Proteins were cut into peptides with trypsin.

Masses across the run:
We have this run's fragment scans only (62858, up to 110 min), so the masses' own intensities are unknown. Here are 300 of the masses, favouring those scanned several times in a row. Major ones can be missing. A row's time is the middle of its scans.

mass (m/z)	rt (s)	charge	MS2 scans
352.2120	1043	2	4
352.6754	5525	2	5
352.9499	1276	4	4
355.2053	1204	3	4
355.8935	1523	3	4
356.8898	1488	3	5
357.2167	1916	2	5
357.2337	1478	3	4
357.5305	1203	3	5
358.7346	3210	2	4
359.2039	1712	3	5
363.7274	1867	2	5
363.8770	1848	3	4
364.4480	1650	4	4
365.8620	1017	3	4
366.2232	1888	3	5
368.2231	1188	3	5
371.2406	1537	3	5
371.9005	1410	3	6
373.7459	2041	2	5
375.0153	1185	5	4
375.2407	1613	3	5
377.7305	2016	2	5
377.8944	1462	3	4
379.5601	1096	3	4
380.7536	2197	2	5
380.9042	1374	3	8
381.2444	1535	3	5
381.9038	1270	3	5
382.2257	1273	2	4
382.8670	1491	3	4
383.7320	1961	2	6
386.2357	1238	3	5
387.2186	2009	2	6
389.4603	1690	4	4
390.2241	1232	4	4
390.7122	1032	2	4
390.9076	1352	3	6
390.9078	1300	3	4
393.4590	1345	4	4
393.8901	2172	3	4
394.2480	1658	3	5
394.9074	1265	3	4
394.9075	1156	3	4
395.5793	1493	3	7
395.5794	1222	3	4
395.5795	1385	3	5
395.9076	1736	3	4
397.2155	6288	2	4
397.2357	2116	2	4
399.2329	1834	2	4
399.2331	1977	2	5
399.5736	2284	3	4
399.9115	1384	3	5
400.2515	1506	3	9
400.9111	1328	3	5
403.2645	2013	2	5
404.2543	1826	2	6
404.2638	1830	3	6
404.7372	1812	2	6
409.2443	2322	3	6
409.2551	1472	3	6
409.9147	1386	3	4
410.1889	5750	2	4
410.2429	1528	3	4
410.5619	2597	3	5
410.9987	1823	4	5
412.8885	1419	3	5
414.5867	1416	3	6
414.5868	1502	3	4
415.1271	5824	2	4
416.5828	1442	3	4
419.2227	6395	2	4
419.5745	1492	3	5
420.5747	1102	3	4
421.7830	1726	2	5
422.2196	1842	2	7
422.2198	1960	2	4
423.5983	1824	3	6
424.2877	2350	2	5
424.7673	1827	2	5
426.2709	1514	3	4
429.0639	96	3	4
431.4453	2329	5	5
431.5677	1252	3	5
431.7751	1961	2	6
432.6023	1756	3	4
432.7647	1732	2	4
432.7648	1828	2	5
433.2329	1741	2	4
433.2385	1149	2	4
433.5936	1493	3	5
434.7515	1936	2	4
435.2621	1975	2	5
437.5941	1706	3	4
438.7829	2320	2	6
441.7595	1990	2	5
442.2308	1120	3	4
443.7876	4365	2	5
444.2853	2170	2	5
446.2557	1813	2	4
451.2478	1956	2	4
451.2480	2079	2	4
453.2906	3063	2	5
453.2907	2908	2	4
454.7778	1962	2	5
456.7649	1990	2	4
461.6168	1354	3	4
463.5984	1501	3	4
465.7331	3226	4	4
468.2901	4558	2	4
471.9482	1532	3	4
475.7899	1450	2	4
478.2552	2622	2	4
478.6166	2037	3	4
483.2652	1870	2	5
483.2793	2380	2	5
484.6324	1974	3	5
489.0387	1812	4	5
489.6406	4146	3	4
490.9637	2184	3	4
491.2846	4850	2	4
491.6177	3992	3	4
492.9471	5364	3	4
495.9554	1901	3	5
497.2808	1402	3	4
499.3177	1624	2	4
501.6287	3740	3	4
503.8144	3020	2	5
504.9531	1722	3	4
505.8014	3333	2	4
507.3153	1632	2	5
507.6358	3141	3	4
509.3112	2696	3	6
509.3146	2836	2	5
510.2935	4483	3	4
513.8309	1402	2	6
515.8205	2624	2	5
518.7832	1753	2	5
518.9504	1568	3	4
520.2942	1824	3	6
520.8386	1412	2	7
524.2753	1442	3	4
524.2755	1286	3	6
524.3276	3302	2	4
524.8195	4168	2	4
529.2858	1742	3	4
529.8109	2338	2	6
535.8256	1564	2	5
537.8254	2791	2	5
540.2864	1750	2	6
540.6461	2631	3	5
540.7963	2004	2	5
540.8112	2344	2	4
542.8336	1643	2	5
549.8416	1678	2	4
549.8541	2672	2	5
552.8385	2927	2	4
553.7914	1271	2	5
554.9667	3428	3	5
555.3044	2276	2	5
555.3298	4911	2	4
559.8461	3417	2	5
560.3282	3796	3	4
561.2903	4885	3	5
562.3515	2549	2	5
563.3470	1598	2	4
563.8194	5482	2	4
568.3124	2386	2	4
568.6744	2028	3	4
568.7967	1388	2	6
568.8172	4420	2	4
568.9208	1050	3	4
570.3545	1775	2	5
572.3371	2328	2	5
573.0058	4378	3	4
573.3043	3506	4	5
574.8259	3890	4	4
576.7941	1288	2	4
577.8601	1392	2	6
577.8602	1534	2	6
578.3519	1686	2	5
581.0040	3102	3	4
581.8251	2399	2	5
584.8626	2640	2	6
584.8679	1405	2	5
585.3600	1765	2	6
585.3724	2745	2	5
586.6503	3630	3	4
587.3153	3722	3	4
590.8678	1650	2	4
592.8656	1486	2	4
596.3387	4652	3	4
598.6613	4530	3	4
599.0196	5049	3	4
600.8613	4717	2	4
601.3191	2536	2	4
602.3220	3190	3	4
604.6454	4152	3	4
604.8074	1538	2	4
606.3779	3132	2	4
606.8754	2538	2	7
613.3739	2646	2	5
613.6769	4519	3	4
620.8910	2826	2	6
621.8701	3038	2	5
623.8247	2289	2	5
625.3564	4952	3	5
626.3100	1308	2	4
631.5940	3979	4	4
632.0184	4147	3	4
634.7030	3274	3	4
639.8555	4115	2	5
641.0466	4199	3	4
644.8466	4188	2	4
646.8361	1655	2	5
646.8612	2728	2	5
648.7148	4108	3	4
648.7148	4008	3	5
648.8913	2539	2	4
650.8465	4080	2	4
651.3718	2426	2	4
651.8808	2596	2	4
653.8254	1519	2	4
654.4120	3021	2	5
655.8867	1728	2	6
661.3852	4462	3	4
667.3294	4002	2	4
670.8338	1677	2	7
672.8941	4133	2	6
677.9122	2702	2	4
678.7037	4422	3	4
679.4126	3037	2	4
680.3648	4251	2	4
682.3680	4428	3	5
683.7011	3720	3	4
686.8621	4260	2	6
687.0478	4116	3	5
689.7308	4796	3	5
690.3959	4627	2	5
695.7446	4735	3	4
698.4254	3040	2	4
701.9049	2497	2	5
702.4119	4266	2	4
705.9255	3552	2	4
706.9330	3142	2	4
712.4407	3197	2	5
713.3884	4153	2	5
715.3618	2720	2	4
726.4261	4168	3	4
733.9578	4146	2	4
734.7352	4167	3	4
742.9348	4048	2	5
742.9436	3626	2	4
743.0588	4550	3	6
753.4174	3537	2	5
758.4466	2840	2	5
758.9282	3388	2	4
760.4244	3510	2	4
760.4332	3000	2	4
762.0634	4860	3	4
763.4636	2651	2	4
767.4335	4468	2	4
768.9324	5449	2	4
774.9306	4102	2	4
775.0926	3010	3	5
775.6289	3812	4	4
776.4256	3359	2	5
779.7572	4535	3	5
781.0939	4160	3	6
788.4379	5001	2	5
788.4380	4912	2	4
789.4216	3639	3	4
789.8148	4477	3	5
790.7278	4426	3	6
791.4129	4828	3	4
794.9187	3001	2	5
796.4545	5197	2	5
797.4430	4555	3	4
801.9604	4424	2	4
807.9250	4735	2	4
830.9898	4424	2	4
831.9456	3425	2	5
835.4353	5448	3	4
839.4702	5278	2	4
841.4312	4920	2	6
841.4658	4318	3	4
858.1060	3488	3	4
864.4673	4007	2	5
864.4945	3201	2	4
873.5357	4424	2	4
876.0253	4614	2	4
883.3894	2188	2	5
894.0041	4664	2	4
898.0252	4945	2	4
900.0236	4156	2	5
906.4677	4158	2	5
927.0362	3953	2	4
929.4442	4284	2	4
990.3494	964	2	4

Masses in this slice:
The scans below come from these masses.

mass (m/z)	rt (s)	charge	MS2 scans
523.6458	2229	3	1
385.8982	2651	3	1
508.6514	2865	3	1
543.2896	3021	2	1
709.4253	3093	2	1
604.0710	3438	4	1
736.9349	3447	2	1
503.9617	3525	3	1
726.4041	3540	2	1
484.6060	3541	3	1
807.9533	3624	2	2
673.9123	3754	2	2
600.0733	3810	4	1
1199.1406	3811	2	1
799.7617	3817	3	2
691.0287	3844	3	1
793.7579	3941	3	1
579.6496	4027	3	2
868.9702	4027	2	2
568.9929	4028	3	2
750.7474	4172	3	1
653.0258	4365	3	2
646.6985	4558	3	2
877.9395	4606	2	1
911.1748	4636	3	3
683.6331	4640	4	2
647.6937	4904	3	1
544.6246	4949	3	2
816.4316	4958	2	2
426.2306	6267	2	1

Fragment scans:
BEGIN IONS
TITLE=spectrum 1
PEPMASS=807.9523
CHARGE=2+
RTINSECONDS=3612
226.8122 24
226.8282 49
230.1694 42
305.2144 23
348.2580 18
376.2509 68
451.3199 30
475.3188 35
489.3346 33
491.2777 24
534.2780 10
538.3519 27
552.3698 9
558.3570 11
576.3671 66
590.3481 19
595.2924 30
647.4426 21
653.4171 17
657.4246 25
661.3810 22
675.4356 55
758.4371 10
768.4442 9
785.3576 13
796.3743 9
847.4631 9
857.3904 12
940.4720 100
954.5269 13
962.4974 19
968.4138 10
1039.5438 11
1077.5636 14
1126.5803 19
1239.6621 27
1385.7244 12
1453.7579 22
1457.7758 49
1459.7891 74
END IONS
Likeliest peptide: [+304.2071]-ADVAWDTTK[+304.2071] (prob. 99%)
What each peak is:
- 376.25: b1
- 451.32: y1
- 1239.66: y8
- 491.28: b2
- 305.21: whole tag
- 661.38: b4
- 962.50: b6
- 590.35: b3
- 348.26: a1
- 653.42: y3
- 954.53: y5
- 552.37: y2
- 847.46: b5
- 768.44: y4

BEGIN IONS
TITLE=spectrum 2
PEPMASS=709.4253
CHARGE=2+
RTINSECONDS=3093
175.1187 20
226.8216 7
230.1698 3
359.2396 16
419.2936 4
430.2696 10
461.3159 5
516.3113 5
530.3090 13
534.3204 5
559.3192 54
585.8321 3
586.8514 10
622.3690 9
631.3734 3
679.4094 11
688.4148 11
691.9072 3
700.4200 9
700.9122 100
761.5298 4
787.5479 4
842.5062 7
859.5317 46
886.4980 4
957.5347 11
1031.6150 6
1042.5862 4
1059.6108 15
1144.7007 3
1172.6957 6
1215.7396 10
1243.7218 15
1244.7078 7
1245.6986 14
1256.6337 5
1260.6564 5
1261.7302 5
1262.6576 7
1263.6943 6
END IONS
Likeliest peptide: [+304.2071]-RALVDAELAR (prob. 99%)
What each peak is:
- 700.91: parent-NH3^2+
- 559.32: y5
- 859.53: b5
- 175.12: y1
- 359.24: y3
- 1059.61: b7
- 1243.72: b9
- 530.31: b7^2+
- 957.53: y9
- 1215.74: a9
- 586.85: b8^2+
- 430.27: b5^2+
- 700.42: parent-H2O^2+
- 622.37: b9^2+
- 842.51: b5-NH3
- 1031.62: a7
- 1172.70: b8
- 461.32: b1
- 1042.59: b7-NH3
- 886.50: y8
- 1144.70: a8

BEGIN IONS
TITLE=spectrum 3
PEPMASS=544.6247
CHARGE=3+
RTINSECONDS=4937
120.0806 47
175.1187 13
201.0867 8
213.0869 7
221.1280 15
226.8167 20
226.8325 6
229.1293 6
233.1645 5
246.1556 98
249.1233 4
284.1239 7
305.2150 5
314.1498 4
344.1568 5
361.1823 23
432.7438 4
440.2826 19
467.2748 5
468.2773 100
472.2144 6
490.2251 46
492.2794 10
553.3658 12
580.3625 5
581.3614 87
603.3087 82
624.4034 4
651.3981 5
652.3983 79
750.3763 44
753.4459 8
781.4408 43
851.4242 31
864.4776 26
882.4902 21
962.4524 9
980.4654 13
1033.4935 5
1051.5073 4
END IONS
Likeliest peptide: [+304.2071]-YIAETFLEDAR (prob. 99%)
What each peak is:
- 468.28: b1
- 246.16: y2
- 581.36: b2
- 603.31: y5
- 652.40: b3
- 120.08: immonium F
- 490.23: y4
- 750.38: y6
- 781.44: b4
- 851.42: y7
- 864.48: b5-H2O
- 361.18: y3
- 882.49: b5
- 440.28: a1
- 221.13: internal-TF-CO
- 980.47: y8
- 175.12: y1
- 553.37: a2
- 962.45: y8-H2O
- 753.45: a4
- 201.09: internal-AE
- 229.13: y2-NH3
- 472.21: y4-H2O
- 344.16: y3-NH3
- 305.22: whole tag
- 1033.49: y9-H2O
- 1051.51: y9
- 249.12: internal-TF
- 624.40: a3

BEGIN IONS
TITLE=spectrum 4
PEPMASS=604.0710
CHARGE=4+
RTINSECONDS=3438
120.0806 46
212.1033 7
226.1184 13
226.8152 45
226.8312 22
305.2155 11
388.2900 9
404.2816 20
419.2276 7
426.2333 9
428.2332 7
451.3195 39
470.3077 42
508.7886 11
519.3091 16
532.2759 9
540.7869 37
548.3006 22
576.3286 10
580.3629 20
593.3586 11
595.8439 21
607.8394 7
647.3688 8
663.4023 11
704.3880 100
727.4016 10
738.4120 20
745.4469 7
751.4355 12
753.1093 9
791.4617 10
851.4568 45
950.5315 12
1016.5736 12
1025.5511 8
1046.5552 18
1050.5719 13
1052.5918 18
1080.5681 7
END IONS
Likeliest peptide: [+304.2071]-VDGQFVANPTPQQM[+15.9949]EK[+304.2071] (prob. 99%)
What each peak is:
- 704.39: b4
- 120.08: immonium F
- 851.46: b5
- 451.32: y1
- 540.79: y6^2+
- 404.28: b1
- 580.36: y2
- 519.31: b2
- 226.12: internal-PQ
- 1016.57: y6-CH4SO
- 950.53: b6
- 663.40: y3-CH4SO
- 508.79: y6-CH4SO^2+
- 305.22: whole tag
- 576.33: b3
- 727.40: y3
- 791.46: y4-CH4SO
- 532.28: y6-NH3^2+
- 419.23: y4-H2O^2+
- 212.10: internal-NP
- 1080.57: y6
- 428.23: y4^2+

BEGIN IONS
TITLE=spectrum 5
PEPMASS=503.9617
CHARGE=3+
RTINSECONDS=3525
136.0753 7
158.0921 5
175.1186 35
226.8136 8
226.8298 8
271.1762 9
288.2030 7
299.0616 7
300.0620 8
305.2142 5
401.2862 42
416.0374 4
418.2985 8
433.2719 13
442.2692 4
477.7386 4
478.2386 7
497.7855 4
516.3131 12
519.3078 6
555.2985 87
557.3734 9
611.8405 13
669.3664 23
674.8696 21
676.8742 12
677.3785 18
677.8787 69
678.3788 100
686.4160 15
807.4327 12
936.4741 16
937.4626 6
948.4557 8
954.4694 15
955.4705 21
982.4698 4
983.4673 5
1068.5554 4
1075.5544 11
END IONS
Likeliest peptide: [+304.2071]-LREYQDIIR (prob. 99%)
What each peak is:
- 555.30: b6^2+
- 401.29: y3
- 175.12: y1
- 936.47: y7
- 686.42: b3-NH3
- 611.84: b7^2+
- 807.43: y6
- 516.31: y4
- 1075.55: y8-NH3
- 557.37: b2-NH3
- 271.18: y2-NH3
- 418.30: b1
- 136.08: immonium Y
- 288.20: y2
- 305.21: whole tag
- 158.09: y1-NH3
- 497.79: b5^2+

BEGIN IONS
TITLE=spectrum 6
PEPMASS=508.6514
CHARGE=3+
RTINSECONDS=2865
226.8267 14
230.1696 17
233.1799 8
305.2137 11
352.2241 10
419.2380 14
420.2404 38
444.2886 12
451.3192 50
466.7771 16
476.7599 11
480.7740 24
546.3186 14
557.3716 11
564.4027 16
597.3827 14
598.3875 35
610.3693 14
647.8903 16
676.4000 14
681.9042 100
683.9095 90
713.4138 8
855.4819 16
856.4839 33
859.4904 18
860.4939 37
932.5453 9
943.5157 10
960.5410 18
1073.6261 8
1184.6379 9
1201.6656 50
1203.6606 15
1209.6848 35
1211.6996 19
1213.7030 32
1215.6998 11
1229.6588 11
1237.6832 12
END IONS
Likeliest peptide: [+304.2071]-RLEQEIK[+304.2071] (prob. 45%) or none of these (prob. 55%)
What each peak is:
- 451.32: y1
- 480.77: b5^2+
- 960.54: b5
- 564.40: y2
- 305.21: whole tag
- 557.37: b2-NH3
- 352.22: b3^2+
- 943.52: b5-NH3
- 932.55: a5
- 1073.63: b6

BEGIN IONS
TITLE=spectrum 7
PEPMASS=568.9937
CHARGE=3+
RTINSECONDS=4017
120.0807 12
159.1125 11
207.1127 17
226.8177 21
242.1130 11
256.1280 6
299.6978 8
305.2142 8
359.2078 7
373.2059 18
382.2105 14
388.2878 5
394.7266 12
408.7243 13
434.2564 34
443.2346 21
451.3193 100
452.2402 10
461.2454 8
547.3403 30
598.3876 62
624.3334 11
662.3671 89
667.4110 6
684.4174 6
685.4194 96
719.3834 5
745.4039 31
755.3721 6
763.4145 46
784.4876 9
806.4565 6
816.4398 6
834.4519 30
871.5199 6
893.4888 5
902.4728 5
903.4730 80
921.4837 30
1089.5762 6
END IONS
Likeliest peptide: [+304.2071]-ELDTASVSFK[+304.2071] (prob. 99%)
What each peak is:
- 451.32: y1
- 685.42: y3
- 662.37: b3
- 903.47: b6-H2O
- 598.39: y2
- 763.41: b4
- 434.26: b1
- 745.40: b4-H2O
- 921.48: b6
- 834.45: b5
- 547.34: b2
- 120.08: immonium F
- 784.49: y4
- 299.70: y2^2+
- 305.21: whole tag
- 816.44: b5-H2O
- 871.52: y5
- 667.41: y3-H2O
- 806.46: a5
- 1089.58: b8-H2O
- 893.49: a6

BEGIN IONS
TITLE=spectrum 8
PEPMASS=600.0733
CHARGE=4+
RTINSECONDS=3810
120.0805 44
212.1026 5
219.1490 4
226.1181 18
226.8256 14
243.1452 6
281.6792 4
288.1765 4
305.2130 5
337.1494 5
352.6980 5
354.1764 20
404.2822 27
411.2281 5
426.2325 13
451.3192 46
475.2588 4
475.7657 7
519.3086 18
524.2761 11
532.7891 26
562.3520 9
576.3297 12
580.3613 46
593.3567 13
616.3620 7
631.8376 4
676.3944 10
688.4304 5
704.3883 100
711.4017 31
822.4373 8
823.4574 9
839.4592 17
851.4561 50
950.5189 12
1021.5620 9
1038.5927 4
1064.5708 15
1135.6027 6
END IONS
Against scan 4, the neutral mass is about 15.99 Da lighter. Recurring here: scan 4's b1, b2, b3, b4, b5, b6, y1 and y2. Shifted by that mass, divided by the ion's charge: that scan's y3 to 711.40, y6 to 1064.57, y6^2+ to 532.79.
Likeliest peptide: [+304.2071]-VDGQFVANPTPQQMEK[+304.2071] (prob. 99%)
What each peak is:
- 704.39: b4
- 851.46: b5
- 451.32: y1
- 580.36: y2
- 120.08: immonium F
- 711.40: y3
- 404.28: b1
- 532.79: y6^2+
- 354.18: internal-PQQ
- 519.31: b2
- 226.12: internal-PQ
- 839.46: y4
- 1064.57: y6
- 950.52: b6
- 576.33: b3
- 524.28: y6-NH3^2+
- 676.39: a4
- 823.46: a5
- 1021.56: b7
- 562.35: y2-H2O
- 822.44: y4-NH3
- 1135.60: b8
- 411.23: y4-H2O^2+
- 305.21: whole tag
- 212.10: internal-NP
- 475.26: y5-H2O^2+
- 281.68: y2-H2O^2+
- 631.84: y8^2+

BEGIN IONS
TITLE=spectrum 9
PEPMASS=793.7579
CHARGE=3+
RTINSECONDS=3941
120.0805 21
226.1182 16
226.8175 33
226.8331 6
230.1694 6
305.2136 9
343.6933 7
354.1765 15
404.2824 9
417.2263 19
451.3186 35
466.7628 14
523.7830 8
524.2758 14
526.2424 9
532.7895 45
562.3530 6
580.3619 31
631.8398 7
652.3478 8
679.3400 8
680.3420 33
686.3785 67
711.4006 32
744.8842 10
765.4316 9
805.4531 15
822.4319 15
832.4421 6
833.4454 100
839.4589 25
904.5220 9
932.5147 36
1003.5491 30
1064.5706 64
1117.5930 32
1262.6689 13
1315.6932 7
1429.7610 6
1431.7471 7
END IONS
Compared with scan 8, this peptide measures about 18.01 Da lighter. Recurring here: scan 8's b1, y1, y2, y3, y4, y6, y6^2+ and y8^2+. Shifted by that mass: that scan's b4 to 686.38, b5 to 833.45, b6 to 932.51, b7 to 1003.55, b8 to 1117.59.
Likeliest peptide: [+304.2071]-VD[-18.0106]GQFVANPTPQQMEK[+304.2071] (prob. 85%) or none of these (prob. 15%)
What each peak is:
- 833.45: b5
- 686.38: b4
- 1064.57: y6
- 532.79: y6^2+
- 932.51: b6
- 451.32: y1
- 680.34: y9-NH3^2+
- 1117.59: b8
- 711.40: y3
- 580.36: y2
- 1003.55: b7
- 839.46: y4
- 120.08: immonium F
- 226.12: internal-PQ
- 805.45: a5
- 822.43: y4-NH3
- 354.18: internal-PQQ
- 524.28: y6-NH3^2+
- 1262.67: y8
- 404.28: b1
- 904.52: a6
- 305.21: whole tag
- 523.78: y6-H2O^2+
- 1315.69: b10
- 631.84: y8^2+
- 562.35: y2-H2O

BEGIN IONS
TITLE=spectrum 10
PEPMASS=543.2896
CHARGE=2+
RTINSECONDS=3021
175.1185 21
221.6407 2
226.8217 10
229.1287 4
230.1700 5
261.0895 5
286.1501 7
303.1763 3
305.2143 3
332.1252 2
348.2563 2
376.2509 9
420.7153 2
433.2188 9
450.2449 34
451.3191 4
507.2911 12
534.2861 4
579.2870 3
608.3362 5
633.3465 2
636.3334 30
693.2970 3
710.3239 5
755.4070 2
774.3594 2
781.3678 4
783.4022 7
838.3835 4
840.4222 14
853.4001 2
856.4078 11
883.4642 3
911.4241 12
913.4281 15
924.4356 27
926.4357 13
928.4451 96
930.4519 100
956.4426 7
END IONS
Likeliest peptide: [+304.2071]-AMEFGAR (prob. 99%)
What each peak is:
- 450.24: y4
- 636.33: b3
- 175.12: y1
- 840.42: b5
- 507.29: b2
- 376.25: b1
- 433.22: y4-NH3
- 783.40: b4
- 286.15: y3-NH3
- 710.32: y6
- 608.34: a3
- 229.13: y2-NH3
- 534.29: parent-H2O^2+
- 303.18: y3
- 579.29: y5
- 305.21: whole tag
- 693.30: y6-NH3
- 348.26: a1
- 755.41: a4

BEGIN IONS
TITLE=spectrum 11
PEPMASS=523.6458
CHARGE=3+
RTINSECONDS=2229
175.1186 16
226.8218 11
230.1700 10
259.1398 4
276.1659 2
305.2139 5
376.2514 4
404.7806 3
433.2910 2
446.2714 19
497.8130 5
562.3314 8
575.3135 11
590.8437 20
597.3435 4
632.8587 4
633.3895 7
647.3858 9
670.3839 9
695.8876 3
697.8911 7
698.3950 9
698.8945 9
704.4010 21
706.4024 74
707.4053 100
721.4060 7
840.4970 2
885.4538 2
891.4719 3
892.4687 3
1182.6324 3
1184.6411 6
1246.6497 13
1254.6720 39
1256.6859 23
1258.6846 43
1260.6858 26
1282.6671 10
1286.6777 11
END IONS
Likeliest peptide: [+304.2071]-AK[+304.2071]GEEGLTR (prob. 99%)
What each peak is:
- 590.84: b6^2+
- 446.27: y4
- 175.12: y1
- 575.31: y5
- 647.39: b7^2+
- 562.33: b5^2+
- 305.21: whole tag
- 497.81: b4^2+
- 376.25: b1
- 597.34: y8^2+
- 259.14: y2-NH3
- 404.78: b2^2+
- 276.17: y2
- 433.29: b3^2+

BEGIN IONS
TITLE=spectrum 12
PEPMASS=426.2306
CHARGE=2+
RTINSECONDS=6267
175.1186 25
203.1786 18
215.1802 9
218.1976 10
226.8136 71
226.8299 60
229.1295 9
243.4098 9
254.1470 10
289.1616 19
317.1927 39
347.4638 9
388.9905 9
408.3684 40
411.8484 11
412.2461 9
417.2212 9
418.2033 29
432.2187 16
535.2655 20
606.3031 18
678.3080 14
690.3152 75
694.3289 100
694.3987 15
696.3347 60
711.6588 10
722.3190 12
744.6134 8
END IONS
Likeliest peptide: no confident match

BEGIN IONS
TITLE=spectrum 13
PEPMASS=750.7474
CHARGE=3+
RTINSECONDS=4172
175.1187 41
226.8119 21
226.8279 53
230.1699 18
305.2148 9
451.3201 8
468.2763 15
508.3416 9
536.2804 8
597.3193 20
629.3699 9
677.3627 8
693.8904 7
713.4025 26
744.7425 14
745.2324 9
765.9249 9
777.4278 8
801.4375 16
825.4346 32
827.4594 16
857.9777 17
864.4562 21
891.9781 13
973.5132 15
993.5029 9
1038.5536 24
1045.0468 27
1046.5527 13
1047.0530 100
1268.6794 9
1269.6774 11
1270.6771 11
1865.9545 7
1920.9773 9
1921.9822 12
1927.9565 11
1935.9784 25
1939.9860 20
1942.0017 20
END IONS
Likeliest peptide: [+304.2071]-YEIDK[+304.2071]ESGALFVDR (prob. 99%)
What each peak is:
- 175.12: y1
- 825.43: b4
- 713.40: y10^2+
- 1038.55: b13^2+
- 864.46: y8
- 597.32: b2
- 857.98: b10^2+
- 827.46: y12^2+
- 801.44: b9^2+
- 468.28: b1
- 744.74: parent-H2O^3+
- 891.98: y13^2+
- 629.37: b5^2+
- 993.50: y9
- 305.21: whole tag
- 765.92: b8^2+
- 777.43: y7
- 536.28: y4
- 693.89: b6^2+

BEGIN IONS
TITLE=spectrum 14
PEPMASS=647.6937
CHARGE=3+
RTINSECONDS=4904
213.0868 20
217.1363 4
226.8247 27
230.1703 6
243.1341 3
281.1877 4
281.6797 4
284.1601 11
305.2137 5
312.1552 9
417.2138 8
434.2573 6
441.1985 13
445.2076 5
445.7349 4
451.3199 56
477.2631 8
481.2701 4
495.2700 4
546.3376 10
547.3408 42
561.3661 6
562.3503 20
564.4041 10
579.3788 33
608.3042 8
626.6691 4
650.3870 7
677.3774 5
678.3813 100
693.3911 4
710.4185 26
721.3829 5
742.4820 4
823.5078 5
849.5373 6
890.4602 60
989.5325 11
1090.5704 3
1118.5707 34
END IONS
Likeliest peptide: [+304.2071]-ELMPDVELMQK[+304.2071] (prob. 99%)
What each peak is:
- 678.38: b3
- 890.46: b5
- 451.32: y1
- 547.34: b2
- 1118.57: b7
- 579.38: y2
- 710.42: y3
- 562.35: y2-NH3
- 213.09: internal-PD
- 441.20: internal-PDVE
- 989.53: b6
- 312.16: internal-PDV
- 650.39: a3
- 434.26: b1
- 561.37: y2-H2O
- 305.21: whole tag
- 823.51: y4
- 693.39: y3-NH3
- 281.68: y2-NH3^2+
- 1090.57: a7
- 243.13: internal-EL

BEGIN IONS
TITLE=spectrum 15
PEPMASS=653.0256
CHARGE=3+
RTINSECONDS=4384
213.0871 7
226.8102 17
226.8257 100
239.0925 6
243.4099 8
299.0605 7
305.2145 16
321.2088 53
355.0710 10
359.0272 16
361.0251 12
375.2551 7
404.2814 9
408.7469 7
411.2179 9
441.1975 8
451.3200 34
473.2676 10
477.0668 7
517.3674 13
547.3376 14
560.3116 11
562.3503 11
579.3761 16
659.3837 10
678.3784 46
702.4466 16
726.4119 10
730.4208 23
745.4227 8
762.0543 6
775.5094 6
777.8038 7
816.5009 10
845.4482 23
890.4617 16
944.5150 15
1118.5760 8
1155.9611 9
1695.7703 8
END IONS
Compared with scan 14, the neutral mass is about 16.00 Da heavier. Recurring here: that scan's b2, b3, b5, b7, y1 and y2. Shifted by that mass: that scan's y3 to 726.41.
Likeliest peptide: [+304.2071]-ELMPDVELM[+15.9949]QK[+304.2071] (prob. 99%)
What each peak is:
- 678.38: b3
- 451.32: y1
- 890.46: b5
- 305.21: whole tag
- 579.38: y2
- 547.34: b2
- 562.35: y2-NH3
- 726.41: y3
- 441.20: internal-PDVE
- 1118.58: b7

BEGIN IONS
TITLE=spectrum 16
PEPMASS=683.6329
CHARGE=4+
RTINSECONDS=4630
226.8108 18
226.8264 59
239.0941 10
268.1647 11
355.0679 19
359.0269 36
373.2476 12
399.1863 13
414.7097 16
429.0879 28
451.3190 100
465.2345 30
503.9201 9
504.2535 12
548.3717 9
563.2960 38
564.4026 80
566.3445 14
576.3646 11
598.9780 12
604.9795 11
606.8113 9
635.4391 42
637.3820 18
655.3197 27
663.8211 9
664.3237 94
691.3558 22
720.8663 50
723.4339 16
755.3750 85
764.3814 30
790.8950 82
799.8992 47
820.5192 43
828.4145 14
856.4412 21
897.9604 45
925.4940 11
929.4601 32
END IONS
Likeliest peptide: [+304.2071]-EEQHTPVSDISALTVGQALK[+304.2071] (prob. 99%)
What each peak is:
- 451.32: y1
- 664.32: b9^2+
- 755.38: b11-H2O^2+
- 790.90: b12-H2O^2+
- 564.40: y2
- 720.87: b10^2+
- 799.90: b12^2+
- 897.96: b14-H2O^2+
- 820.52: y5
- 635.44: y3
- 563.30: b2
- 929.46: b5
- 465.23: b5^2+
- 764.38: b11^2+
- 655.32: b9-H2O^2+
- 691.36: b3
- 856.44: b13^2+
- 414.71: b4^2+
- 828.41: b4
- 399.19: internal-PVSD
- 606.81: b8^2+

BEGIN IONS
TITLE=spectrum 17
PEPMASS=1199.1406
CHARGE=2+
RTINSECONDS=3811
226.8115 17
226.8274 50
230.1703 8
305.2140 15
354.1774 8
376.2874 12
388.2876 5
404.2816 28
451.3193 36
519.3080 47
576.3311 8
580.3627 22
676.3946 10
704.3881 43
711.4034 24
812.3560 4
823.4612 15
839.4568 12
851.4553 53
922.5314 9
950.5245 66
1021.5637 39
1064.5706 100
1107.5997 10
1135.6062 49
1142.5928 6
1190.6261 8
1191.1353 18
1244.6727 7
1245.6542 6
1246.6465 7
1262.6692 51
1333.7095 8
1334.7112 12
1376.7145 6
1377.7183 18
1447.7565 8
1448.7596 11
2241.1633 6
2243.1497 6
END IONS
The same neutral mass as scan 8, in a different charge state and at about the same time. The peaks in common include scan 8's b6, b7, b8, y1, y2, y3, y4 and y6.
Likeliest peptide: [+304.2071]-VDGQFVANPTPQQMEK[+304.2071] (prob. 99%)
What each peak is:
- 1064.57: y6
- 950.52: b6
- 851.46: b5
- 1262.67: y8
- 1135.61: b8
- 519.31: b2
- 704.39: b4
- 1021.56: b7
- 451.32: y1
- 404.28: b1
- 711.40: y3
- 580.36: y2
- 1191.14: parent-NH3^2+ 13C
- 823.46: a5
- 305.21: whole tag
- 839.46: y4
- 1334.71: b10 13C
- 376.29: a1
- 1448.76: y10 13C
- 676.39: a4
- 922.53: a6
- 354.18: internal-PQQ
- 576.33: b3
- 1333.71: b10
- 1447.76: y10
- 1190.63: parent-NH3^2+
- 1244.67: y8-H2O
- 1245.65: y8-NH3
- 1376.71: y9

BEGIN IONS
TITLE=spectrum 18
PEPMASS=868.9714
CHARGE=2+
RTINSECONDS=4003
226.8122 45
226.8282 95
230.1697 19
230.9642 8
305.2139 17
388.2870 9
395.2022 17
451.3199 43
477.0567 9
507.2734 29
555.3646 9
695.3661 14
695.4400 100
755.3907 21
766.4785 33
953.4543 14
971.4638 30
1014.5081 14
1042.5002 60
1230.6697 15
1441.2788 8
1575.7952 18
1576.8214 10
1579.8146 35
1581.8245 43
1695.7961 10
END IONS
Likeliest peptide: [+304.2071]-SDTFSEAPFK[+304.2071] (prob. 99%)
What each peak is:
- 695.44: y3
- 1042.50: b7
- 451.32: y1
- 766.48: y4
- 971.46: b6
- 507.27: b2
- 755.39: b4
- 305.21: whole tag
- 1230.67: y8
- 1014.51: a7
- 953.45: b6-H2O

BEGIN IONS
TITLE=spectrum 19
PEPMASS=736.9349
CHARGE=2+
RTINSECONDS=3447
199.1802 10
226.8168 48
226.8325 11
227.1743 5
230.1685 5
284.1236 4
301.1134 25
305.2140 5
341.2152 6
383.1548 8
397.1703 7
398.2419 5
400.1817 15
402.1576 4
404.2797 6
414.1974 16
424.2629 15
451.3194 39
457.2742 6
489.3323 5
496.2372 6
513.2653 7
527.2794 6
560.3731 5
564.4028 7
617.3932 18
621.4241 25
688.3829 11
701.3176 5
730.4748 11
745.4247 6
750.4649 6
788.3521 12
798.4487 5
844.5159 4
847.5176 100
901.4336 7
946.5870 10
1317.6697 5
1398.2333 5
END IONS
Likeliest peptide: IINGEVPEGLK[+304.2071] (prob. 99%)
What each peak is:
- 847.52: y5
- 451.32: y1
- 301.11: internal-NGE
- 621.42: y3
- 414.20: internal-INGE
- 400.18: internal-NGEV
- 424.26: y5^2+
- 199.18: a2
- 946.59: y6
- 564.40: y2
- 527.28: b5
- 341.22: b3
- 750.46: y4
- 227.17: b2
- 305.21: whole tag
- 398.24: b4
- 284.12: internal-PEG

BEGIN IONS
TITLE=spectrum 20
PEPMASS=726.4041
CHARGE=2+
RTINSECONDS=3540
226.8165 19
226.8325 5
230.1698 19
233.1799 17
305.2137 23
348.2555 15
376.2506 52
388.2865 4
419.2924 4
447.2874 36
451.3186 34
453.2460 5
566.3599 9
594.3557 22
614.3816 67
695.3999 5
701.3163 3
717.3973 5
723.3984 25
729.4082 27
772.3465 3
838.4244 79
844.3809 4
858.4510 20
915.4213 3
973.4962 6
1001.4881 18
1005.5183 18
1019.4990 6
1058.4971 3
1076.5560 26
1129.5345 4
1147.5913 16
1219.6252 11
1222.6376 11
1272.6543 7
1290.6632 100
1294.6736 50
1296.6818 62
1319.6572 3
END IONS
Likeliest peptide: [+304.2071]-AAFEDYK[+304.2071] (prob. 99%)
What each peak is:
- 838.42: b5
- 614.38: y2
- 376.25: b1
- 447.29: b2
- 451.32: y1
- 729.41: y3
- 1076.56: y6
- 723.40: b4
- 305.21: whole tag
- 594.36: b3
- 858.45: y4
- 1001.49: b6
- 1005.52: y5
- 348.26: a1
- 566.36: a3
- 973.50: a6
- 717.40: parent-H2O^2+
- 695.40: a4
- 419.29: a2

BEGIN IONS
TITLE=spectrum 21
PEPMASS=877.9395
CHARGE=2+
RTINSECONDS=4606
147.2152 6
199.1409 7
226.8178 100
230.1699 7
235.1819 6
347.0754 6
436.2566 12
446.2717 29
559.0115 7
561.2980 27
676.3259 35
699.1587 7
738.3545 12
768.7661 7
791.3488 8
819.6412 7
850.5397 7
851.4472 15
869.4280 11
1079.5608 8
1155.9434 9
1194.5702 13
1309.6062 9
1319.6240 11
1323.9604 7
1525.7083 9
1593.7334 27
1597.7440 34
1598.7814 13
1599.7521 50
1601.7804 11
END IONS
Likeliest peptide: [+304.2071]-MGMNIIN[+0.9840]DDITGR (prob. 99%)
What each peak is:
- 676.33: y6
- 446.27: y4
- 561.30: y5
- 851.45: b5
- 1194.57: b8
- 738.35: b4
- 436.26: b1
- 1319.62: y12
- 869.43: parent-NH3^2+
- 1309.61: b9
- 791.35: y7
- 1079.56: b7

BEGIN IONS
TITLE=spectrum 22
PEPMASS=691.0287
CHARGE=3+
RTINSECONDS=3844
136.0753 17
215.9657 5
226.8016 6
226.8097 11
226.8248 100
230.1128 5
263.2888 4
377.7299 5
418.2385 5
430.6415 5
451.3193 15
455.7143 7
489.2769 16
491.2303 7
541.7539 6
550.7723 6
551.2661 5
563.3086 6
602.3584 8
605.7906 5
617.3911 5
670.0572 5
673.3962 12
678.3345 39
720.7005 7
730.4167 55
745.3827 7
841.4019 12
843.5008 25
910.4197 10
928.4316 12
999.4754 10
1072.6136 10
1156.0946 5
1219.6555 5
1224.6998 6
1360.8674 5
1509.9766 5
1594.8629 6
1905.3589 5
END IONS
Likeliest peptide: [+304.2071]-NGSDYSATQIGALAGVSR (prob. 99%)
What each peak is:
- 730.42: y8
- 678.33: b4
- 843.50: y9
- 136.08: immonium Y
- 489.28: y5
- 841.40: b5
- 673.40: y7
- 928.43: b6
- 1072.61: y11
- 999.48: b7
- 910.42: b6-H2O
- 602.36: y6
- 563.31: b3
- 418.24: y4
- 230.11: internal-TQ

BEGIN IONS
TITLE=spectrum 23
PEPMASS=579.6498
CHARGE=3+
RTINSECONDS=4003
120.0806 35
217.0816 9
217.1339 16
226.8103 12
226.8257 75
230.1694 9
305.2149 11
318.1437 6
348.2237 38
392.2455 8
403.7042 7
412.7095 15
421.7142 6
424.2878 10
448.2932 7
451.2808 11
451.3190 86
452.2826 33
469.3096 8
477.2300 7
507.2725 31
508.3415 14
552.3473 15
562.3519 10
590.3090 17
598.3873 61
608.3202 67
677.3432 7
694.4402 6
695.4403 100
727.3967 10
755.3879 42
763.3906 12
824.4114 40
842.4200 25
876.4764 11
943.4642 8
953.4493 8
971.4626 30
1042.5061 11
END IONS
The same neutral mass as scan 18, in a different charge state and at about the same time. Recurring here: scan 18's b2, b4, b6, b7, y1 and y3.
Likeliest peptide: [+304.2071]-SDTFSEAPFK[+304.2071] (prob. 99%)
What each peak is:
- 695.44: y3
- 451.32: y1
- 608.32: b3
- 598.39: y2
- 755.39: b4
- 824.41: b5-H2O
- 348.22: y3^2+
- 120.08: immonium F
- 507.27: b2
- 971.46: b6
- 842.42: b5
- 590.31: b3-H2O
- 305.21: whole tag
- 1042.51: b7
- 727.40: a4
- 217.08: internal-DT
- 953.45: b6-H2O
- 392.25: b1
- 943.46: a6

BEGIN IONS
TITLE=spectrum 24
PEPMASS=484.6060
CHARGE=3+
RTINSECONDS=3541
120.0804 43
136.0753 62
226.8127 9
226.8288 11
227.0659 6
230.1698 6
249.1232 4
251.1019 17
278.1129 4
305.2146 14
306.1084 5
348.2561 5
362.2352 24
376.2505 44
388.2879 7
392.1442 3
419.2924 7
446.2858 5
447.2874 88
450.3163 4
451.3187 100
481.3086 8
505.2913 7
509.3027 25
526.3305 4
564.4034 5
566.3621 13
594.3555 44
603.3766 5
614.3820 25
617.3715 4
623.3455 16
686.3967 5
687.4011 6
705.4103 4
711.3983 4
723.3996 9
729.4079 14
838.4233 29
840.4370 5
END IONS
The same neutral mass as scan 20, at another charge and at about the same time. Recurring here: that scan's b1, b2, b3, b4, b5, y1, y2 and y3.
Likeliest peptide: [+304.2071]-AAFEDYK[+304.2071] (prob. 99%)
What each peak is:
- 451.32: y1
- 447.29: b2
- 136.08: immonium Y
- 594.36: b3
- 376.25: b1
- 120.08: immonium F
- 838.42: b5
- 614.38: y2
- 305.21: whole tag
- 729.41: y3
- 566.36: a3
- 723.40: b4
- 419.29: a2
- 348.26: a1
- 840.44: y4-H2O
- 711.40: y3-H2O
- 392.14: internal-FED

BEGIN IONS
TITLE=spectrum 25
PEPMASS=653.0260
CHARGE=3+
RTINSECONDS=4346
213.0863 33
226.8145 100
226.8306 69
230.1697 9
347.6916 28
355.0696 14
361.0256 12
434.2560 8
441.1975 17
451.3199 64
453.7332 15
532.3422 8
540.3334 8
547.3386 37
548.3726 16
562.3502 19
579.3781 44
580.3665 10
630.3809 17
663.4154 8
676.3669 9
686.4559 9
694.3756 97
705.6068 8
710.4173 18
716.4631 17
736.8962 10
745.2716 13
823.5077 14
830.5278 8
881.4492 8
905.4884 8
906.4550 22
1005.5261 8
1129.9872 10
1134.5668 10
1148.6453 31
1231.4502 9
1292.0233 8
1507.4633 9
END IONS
The same precursor as scan 15. A modification may sit on another residue here, which would move the fragments between the two sites. Shared peaks include that scan's b2, y1 and y2.
Likeliest peptide: [+304.2071]-ELM[+15.9949]PDVELMQK[+304.2071] (prob. 99%)
What each peak is:
- 694.38: b3
- 451.32: y1
- 579.38: y2
- 547.34: b2
- 213.09: internal-PD
- 906.46: b5
- 562.35: y2-NH3
- 710.42: y3
- 630.38: b3-CH4SO
- 441.20: internal-PDVE
- 823.51: y4
- 1134.57: b7
- 676.37: b3-H2O
- 1005.53: b6
- 434.26: b1

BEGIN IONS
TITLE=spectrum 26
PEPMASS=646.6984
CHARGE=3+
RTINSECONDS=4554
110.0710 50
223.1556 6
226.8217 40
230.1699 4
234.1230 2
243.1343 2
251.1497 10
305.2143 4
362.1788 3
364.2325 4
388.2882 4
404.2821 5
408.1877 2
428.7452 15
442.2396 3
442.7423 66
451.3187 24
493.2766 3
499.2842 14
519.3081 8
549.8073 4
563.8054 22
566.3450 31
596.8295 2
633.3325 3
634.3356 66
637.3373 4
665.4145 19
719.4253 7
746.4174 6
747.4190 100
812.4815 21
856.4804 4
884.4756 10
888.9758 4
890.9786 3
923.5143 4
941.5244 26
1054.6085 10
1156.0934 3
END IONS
Likeliest peptide: [+304.2071]-VDDLHIEFVDK[+304.2071] (prob. 99%)
What each peak is:
- 747.42: b4
- 634.34: b3
- 442.74: b5^2+
- 110.07: immonium H
- 566.35: y2
- 941.52: y5
- 451.32: y1
- 563.81: b7^2+
- 812.48: y4
- 665.41: y3
- 499.28: b6^2+
- 1054.61: y6
- 884.48: b5
- 251.15: internal-LH
- 519.31: b2
- 719.43: a4
- 223.16: internal-LH-CO
- 404.28: b1
- 923.51: y5-H2O
- 856.48: a5
- 637.34: b8^2+
- 305.21: whole tag
- 364.23: internal-LHI
- 493.28: internal-LHIE
- 243.13: internal-IE

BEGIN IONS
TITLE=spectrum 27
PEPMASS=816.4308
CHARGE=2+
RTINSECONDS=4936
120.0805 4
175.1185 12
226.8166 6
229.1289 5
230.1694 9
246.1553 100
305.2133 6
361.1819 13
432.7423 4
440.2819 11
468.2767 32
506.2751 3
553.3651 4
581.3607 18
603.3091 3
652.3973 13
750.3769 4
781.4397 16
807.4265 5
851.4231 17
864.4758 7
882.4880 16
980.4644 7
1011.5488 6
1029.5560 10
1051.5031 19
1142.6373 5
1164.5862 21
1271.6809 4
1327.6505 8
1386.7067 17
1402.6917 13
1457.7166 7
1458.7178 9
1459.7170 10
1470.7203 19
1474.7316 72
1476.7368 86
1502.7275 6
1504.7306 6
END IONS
The same neutral mass as scan 3, in a different charge state and at about the same time. Shared peaks include scan 3's y1, y2, y3, y5, y6, y7, y8 and y9.
Likeliest peptide: [+304.2071]-YIAETFLEDAR (prob. 99%)
What each peak is:
- 246.16: y2
- 468.28: b1
- 1164.59: y10
- 1051.50: y9
- 581.36: b2
- 851.42: y7
- 1386.71: b9
- 882.49: b5
- 781.44: b4
- 361.18: y3
- 652.40: b3
- 175.12: y1
- 440.28: a1
- 1029.56: b6
- 980.46: y8
- 864.48: b5-H2O
- 305.21: whole tag
- 1011.55: b6-H2O
- 1142.64: b7
- 229.13: y2-NH3
- 807.43: parent-H2O^2+
- 120.08: immonium F
- 750.38: y6
- 1271.68: b8
- 553.37: a2
- 603.31: y5

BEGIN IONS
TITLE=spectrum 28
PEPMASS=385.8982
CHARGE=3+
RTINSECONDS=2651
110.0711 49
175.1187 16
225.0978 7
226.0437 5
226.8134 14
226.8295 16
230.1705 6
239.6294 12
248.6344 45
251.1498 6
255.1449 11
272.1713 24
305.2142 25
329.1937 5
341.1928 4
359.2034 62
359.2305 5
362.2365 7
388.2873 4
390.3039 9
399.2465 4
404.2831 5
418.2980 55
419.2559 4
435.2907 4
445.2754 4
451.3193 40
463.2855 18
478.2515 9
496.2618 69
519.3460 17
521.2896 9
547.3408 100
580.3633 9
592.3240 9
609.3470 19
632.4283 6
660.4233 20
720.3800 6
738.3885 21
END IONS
Likeliest peptide: [+304.2071]-LEIHSPR (prob. 99%)
What each peak is:
- 547.34: b2
- 496.26: y4
- 359.20: y3
- 418.30: b1
- 110.07: immonium H
- 248.63: y4^2+
- 305.21: whole tag
- 272.17: y2
- 738.39: y6
- 660.42: b3
- 609.35: y5
- 519.35: a2
- 175.12: y1
- 239.63: y4-H2O^2+
- 255.14: y2-NH3
- 592.32: y5-NH3
- 390.30: a1
- 478.25: y4-H2O
- 225.10: internal-HS
- 632.43: a3
- 720.38: y6-H2O
- 251.15: internal-IH
- 341.19: y3-H2O
- 399.25: b4^2+

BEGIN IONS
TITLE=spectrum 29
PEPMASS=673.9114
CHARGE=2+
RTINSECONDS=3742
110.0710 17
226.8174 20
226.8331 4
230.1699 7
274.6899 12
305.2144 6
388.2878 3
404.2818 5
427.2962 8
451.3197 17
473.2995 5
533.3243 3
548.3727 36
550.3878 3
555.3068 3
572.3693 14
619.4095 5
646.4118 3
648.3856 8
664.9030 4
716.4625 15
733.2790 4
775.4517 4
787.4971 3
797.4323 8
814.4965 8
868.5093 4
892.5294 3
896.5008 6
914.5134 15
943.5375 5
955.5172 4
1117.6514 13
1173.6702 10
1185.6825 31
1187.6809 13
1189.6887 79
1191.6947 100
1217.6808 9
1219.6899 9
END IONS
Likeliest peptide: none found

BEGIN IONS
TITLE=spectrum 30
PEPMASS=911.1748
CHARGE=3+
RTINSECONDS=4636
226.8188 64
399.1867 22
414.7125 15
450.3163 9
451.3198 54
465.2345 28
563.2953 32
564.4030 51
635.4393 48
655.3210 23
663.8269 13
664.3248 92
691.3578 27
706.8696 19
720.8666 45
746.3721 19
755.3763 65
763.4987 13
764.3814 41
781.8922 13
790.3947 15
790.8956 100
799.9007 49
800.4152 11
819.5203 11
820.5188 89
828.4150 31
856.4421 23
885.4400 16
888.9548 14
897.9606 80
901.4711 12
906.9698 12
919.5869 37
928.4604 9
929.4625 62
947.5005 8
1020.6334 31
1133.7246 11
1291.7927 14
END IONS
Same neutral mass as scan 16, in a different charge state and at about the same time. Shared peaks include that scan's b10^2+, b11^2+, b12^2+, b13^2+, y1, y2, y3 and y5.
Likeliest peptide: [+304.2071]-EEQHTPVSDISALTVGQALK[+304.2071] (prob. 99%)
What each peak is:
- 790.90: b12-H2O^2+
- 664.32: b9^2+
- 820.52: y5
- 897.96: b14-H2O^2+
- 755.38: b11-H2O^2+
- 929.46: b5
- 451.32: y1
- 564.40: y2
- 799.90: b12^2+
- 635.44: y3
- 720.87: b10^2+
- 764.38: b11^2+
- 919.59: y6
- 563.30: b2
- 1020.63: y7
- 828.42: b4
- 465.23: b5^2+
- 691.36: b3
- 655.32: b9-H2O^2+
- 856.44: b13^2+
- 399.19: internal-PVSD
- 414.71: b4^2+
- 1291.79: y10
- 763.50: y4
- 901.47: a5
- 906.97: b14^2+
- 800.42: a4
- 1133.72: y8
- 947.50: b15-H2O^2+

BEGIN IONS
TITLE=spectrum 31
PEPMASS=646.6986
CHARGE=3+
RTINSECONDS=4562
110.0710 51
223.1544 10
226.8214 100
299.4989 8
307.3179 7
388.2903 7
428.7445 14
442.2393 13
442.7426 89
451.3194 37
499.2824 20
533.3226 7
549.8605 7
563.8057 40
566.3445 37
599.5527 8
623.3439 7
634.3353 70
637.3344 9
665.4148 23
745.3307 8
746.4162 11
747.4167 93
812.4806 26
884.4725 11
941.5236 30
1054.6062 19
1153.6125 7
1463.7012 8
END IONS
The same precursor as scan 26 and at about the same time. The peaks in common include that scan's b7^2+, b8^2+, y1, y2, y3, y4, y5 and y6.
Likeliest peptide: [+304.2071]-VDDLHIEFVDK[+304.2071] (prob. 99%)
What each peak is:
- 747.42: b4
- 442.74: b5^2+
- 634.34: b3
- 110.07: immonium H
- 563.81: b7^2+
- 566.34: y2
- 451.32: y1
- 941.52: y5
- 812.48: y4
- 665.41: y3
- 499.28: b6^2+
- 1054.61: y6
- 884.47: b5
- 637.33: b8^2+

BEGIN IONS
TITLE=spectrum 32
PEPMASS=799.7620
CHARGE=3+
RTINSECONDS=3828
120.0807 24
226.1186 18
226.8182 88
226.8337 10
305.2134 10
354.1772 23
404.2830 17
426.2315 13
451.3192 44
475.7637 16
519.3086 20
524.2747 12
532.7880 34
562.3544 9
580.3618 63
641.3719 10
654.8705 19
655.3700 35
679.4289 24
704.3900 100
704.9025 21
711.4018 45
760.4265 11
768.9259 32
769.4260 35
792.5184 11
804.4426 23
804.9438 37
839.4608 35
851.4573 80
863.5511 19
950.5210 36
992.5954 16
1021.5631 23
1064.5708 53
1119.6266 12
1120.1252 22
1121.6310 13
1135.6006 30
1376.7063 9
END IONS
The same neutral mass as scan 8, in a different charge state and at about the same time. Shared peaks include scan 8's b7, b8, y1, y2, y3, y4, y6 and y6^2+.
Likeliest peptide: [+304.2071]-VDGQFVANPTPQQMEK[+304.2071] (prob. 99%)
What each peak is:
- 704.39: b4
- 851.46: b5
- 580.36: y2
- 1064.57: y6
- 711.40: y3
- 451.32: y1
- 950.52: b6
- 839.46: y4
- 532.79: y6^2+
- 1135.60: b8
- 120.08: immonium F
- 1021.56: b7
- 354.18: internal-PQQ
- 519.31: b2
- 226.12: internal-PQ
- 404.28: b1
- 524.27: y6-NH3^2+
- 305.21: whole tag
- 562.35: y2-H2O
- 1376.71: y9

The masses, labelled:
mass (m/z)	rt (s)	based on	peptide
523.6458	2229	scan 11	[+304.2071]-AK[+304.2071]GEEGLTR
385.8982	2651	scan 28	[+304.2071]-LEIHSPR
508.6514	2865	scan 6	[+304.2071]-RLEQEIK[+304.2071] (only a guess)
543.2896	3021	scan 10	[+304.2071]-AMEFGAR
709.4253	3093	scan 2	[+304.2071]-RALVDAELAR
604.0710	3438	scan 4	[+304.2071]-VDGQFVANPTPQQM[+15.9949]EK[+304.2071]
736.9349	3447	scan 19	IINGEVPEGLK[+304.2071]
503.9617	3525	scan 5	[+304.2071]-LREYQDIIR
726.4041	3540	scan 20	[+304.2071]-AAFEDYK[+304.2071]
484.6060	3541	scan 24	[+304.2071]-AAFEDYK[+304.2071]
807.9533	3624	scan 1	[+304.2071]-ADVAWDTTK[+304.2071]
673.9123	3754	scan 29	unlabelled
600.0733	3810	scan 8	[+304.2071]-VDGQFVANPTPQQMEK[+304.2071]
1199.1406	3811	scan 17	[+304.2071]-VDGQFVANPTPQQMEK[+304.2071]
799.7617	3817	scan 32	[+304.2071]-VDGQFVANPTPQQMEK[+304.2071]
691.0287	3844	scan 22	[+304.2071]-NGSDYSATQIGALAGVSR
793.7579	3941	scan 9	[+304.2071]-VD[-18.0106]GQFVANPTPQQMEK[+304.2071]
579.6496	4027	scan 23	[+304.2071]-SDTFSEAPFK[+304.2071]
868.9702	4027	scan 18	[+304.2071]-SDTFSEAPFK[+304.2071]
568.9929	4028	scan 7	[+304.2071]-ELDTASVSFK[+304.2071]
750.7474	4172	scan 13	[+304.2071]-YEIDK[+304.2071]ESGALFVDR
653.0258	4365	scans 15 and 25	[+304.2071]-ELM[+15.9949]PDVELMQK[+304.2071]
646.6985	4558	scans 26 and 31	[+304.2071]-VDDLHIEFVDK[+304.2071]
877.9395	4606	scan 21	[+304.2071]-MGMNIIN[+0.9840]DDITGR
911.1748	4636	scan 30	[+304.2071]-EEQHTPVSDISALTVGQALK[+304.2071]
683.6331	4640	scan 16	[+304.2071]-EEQHTPVSDISALTVGQALK[+304.2071]
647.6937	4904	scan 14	[+304.2071]-ELMPDVELMQK[+304.2071]
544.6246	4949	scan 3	[+304.2071]-YIAETFLEDAR
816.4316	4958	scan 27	[+304.2071]-YIAETFLEDAR
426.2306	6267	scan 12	unlabelled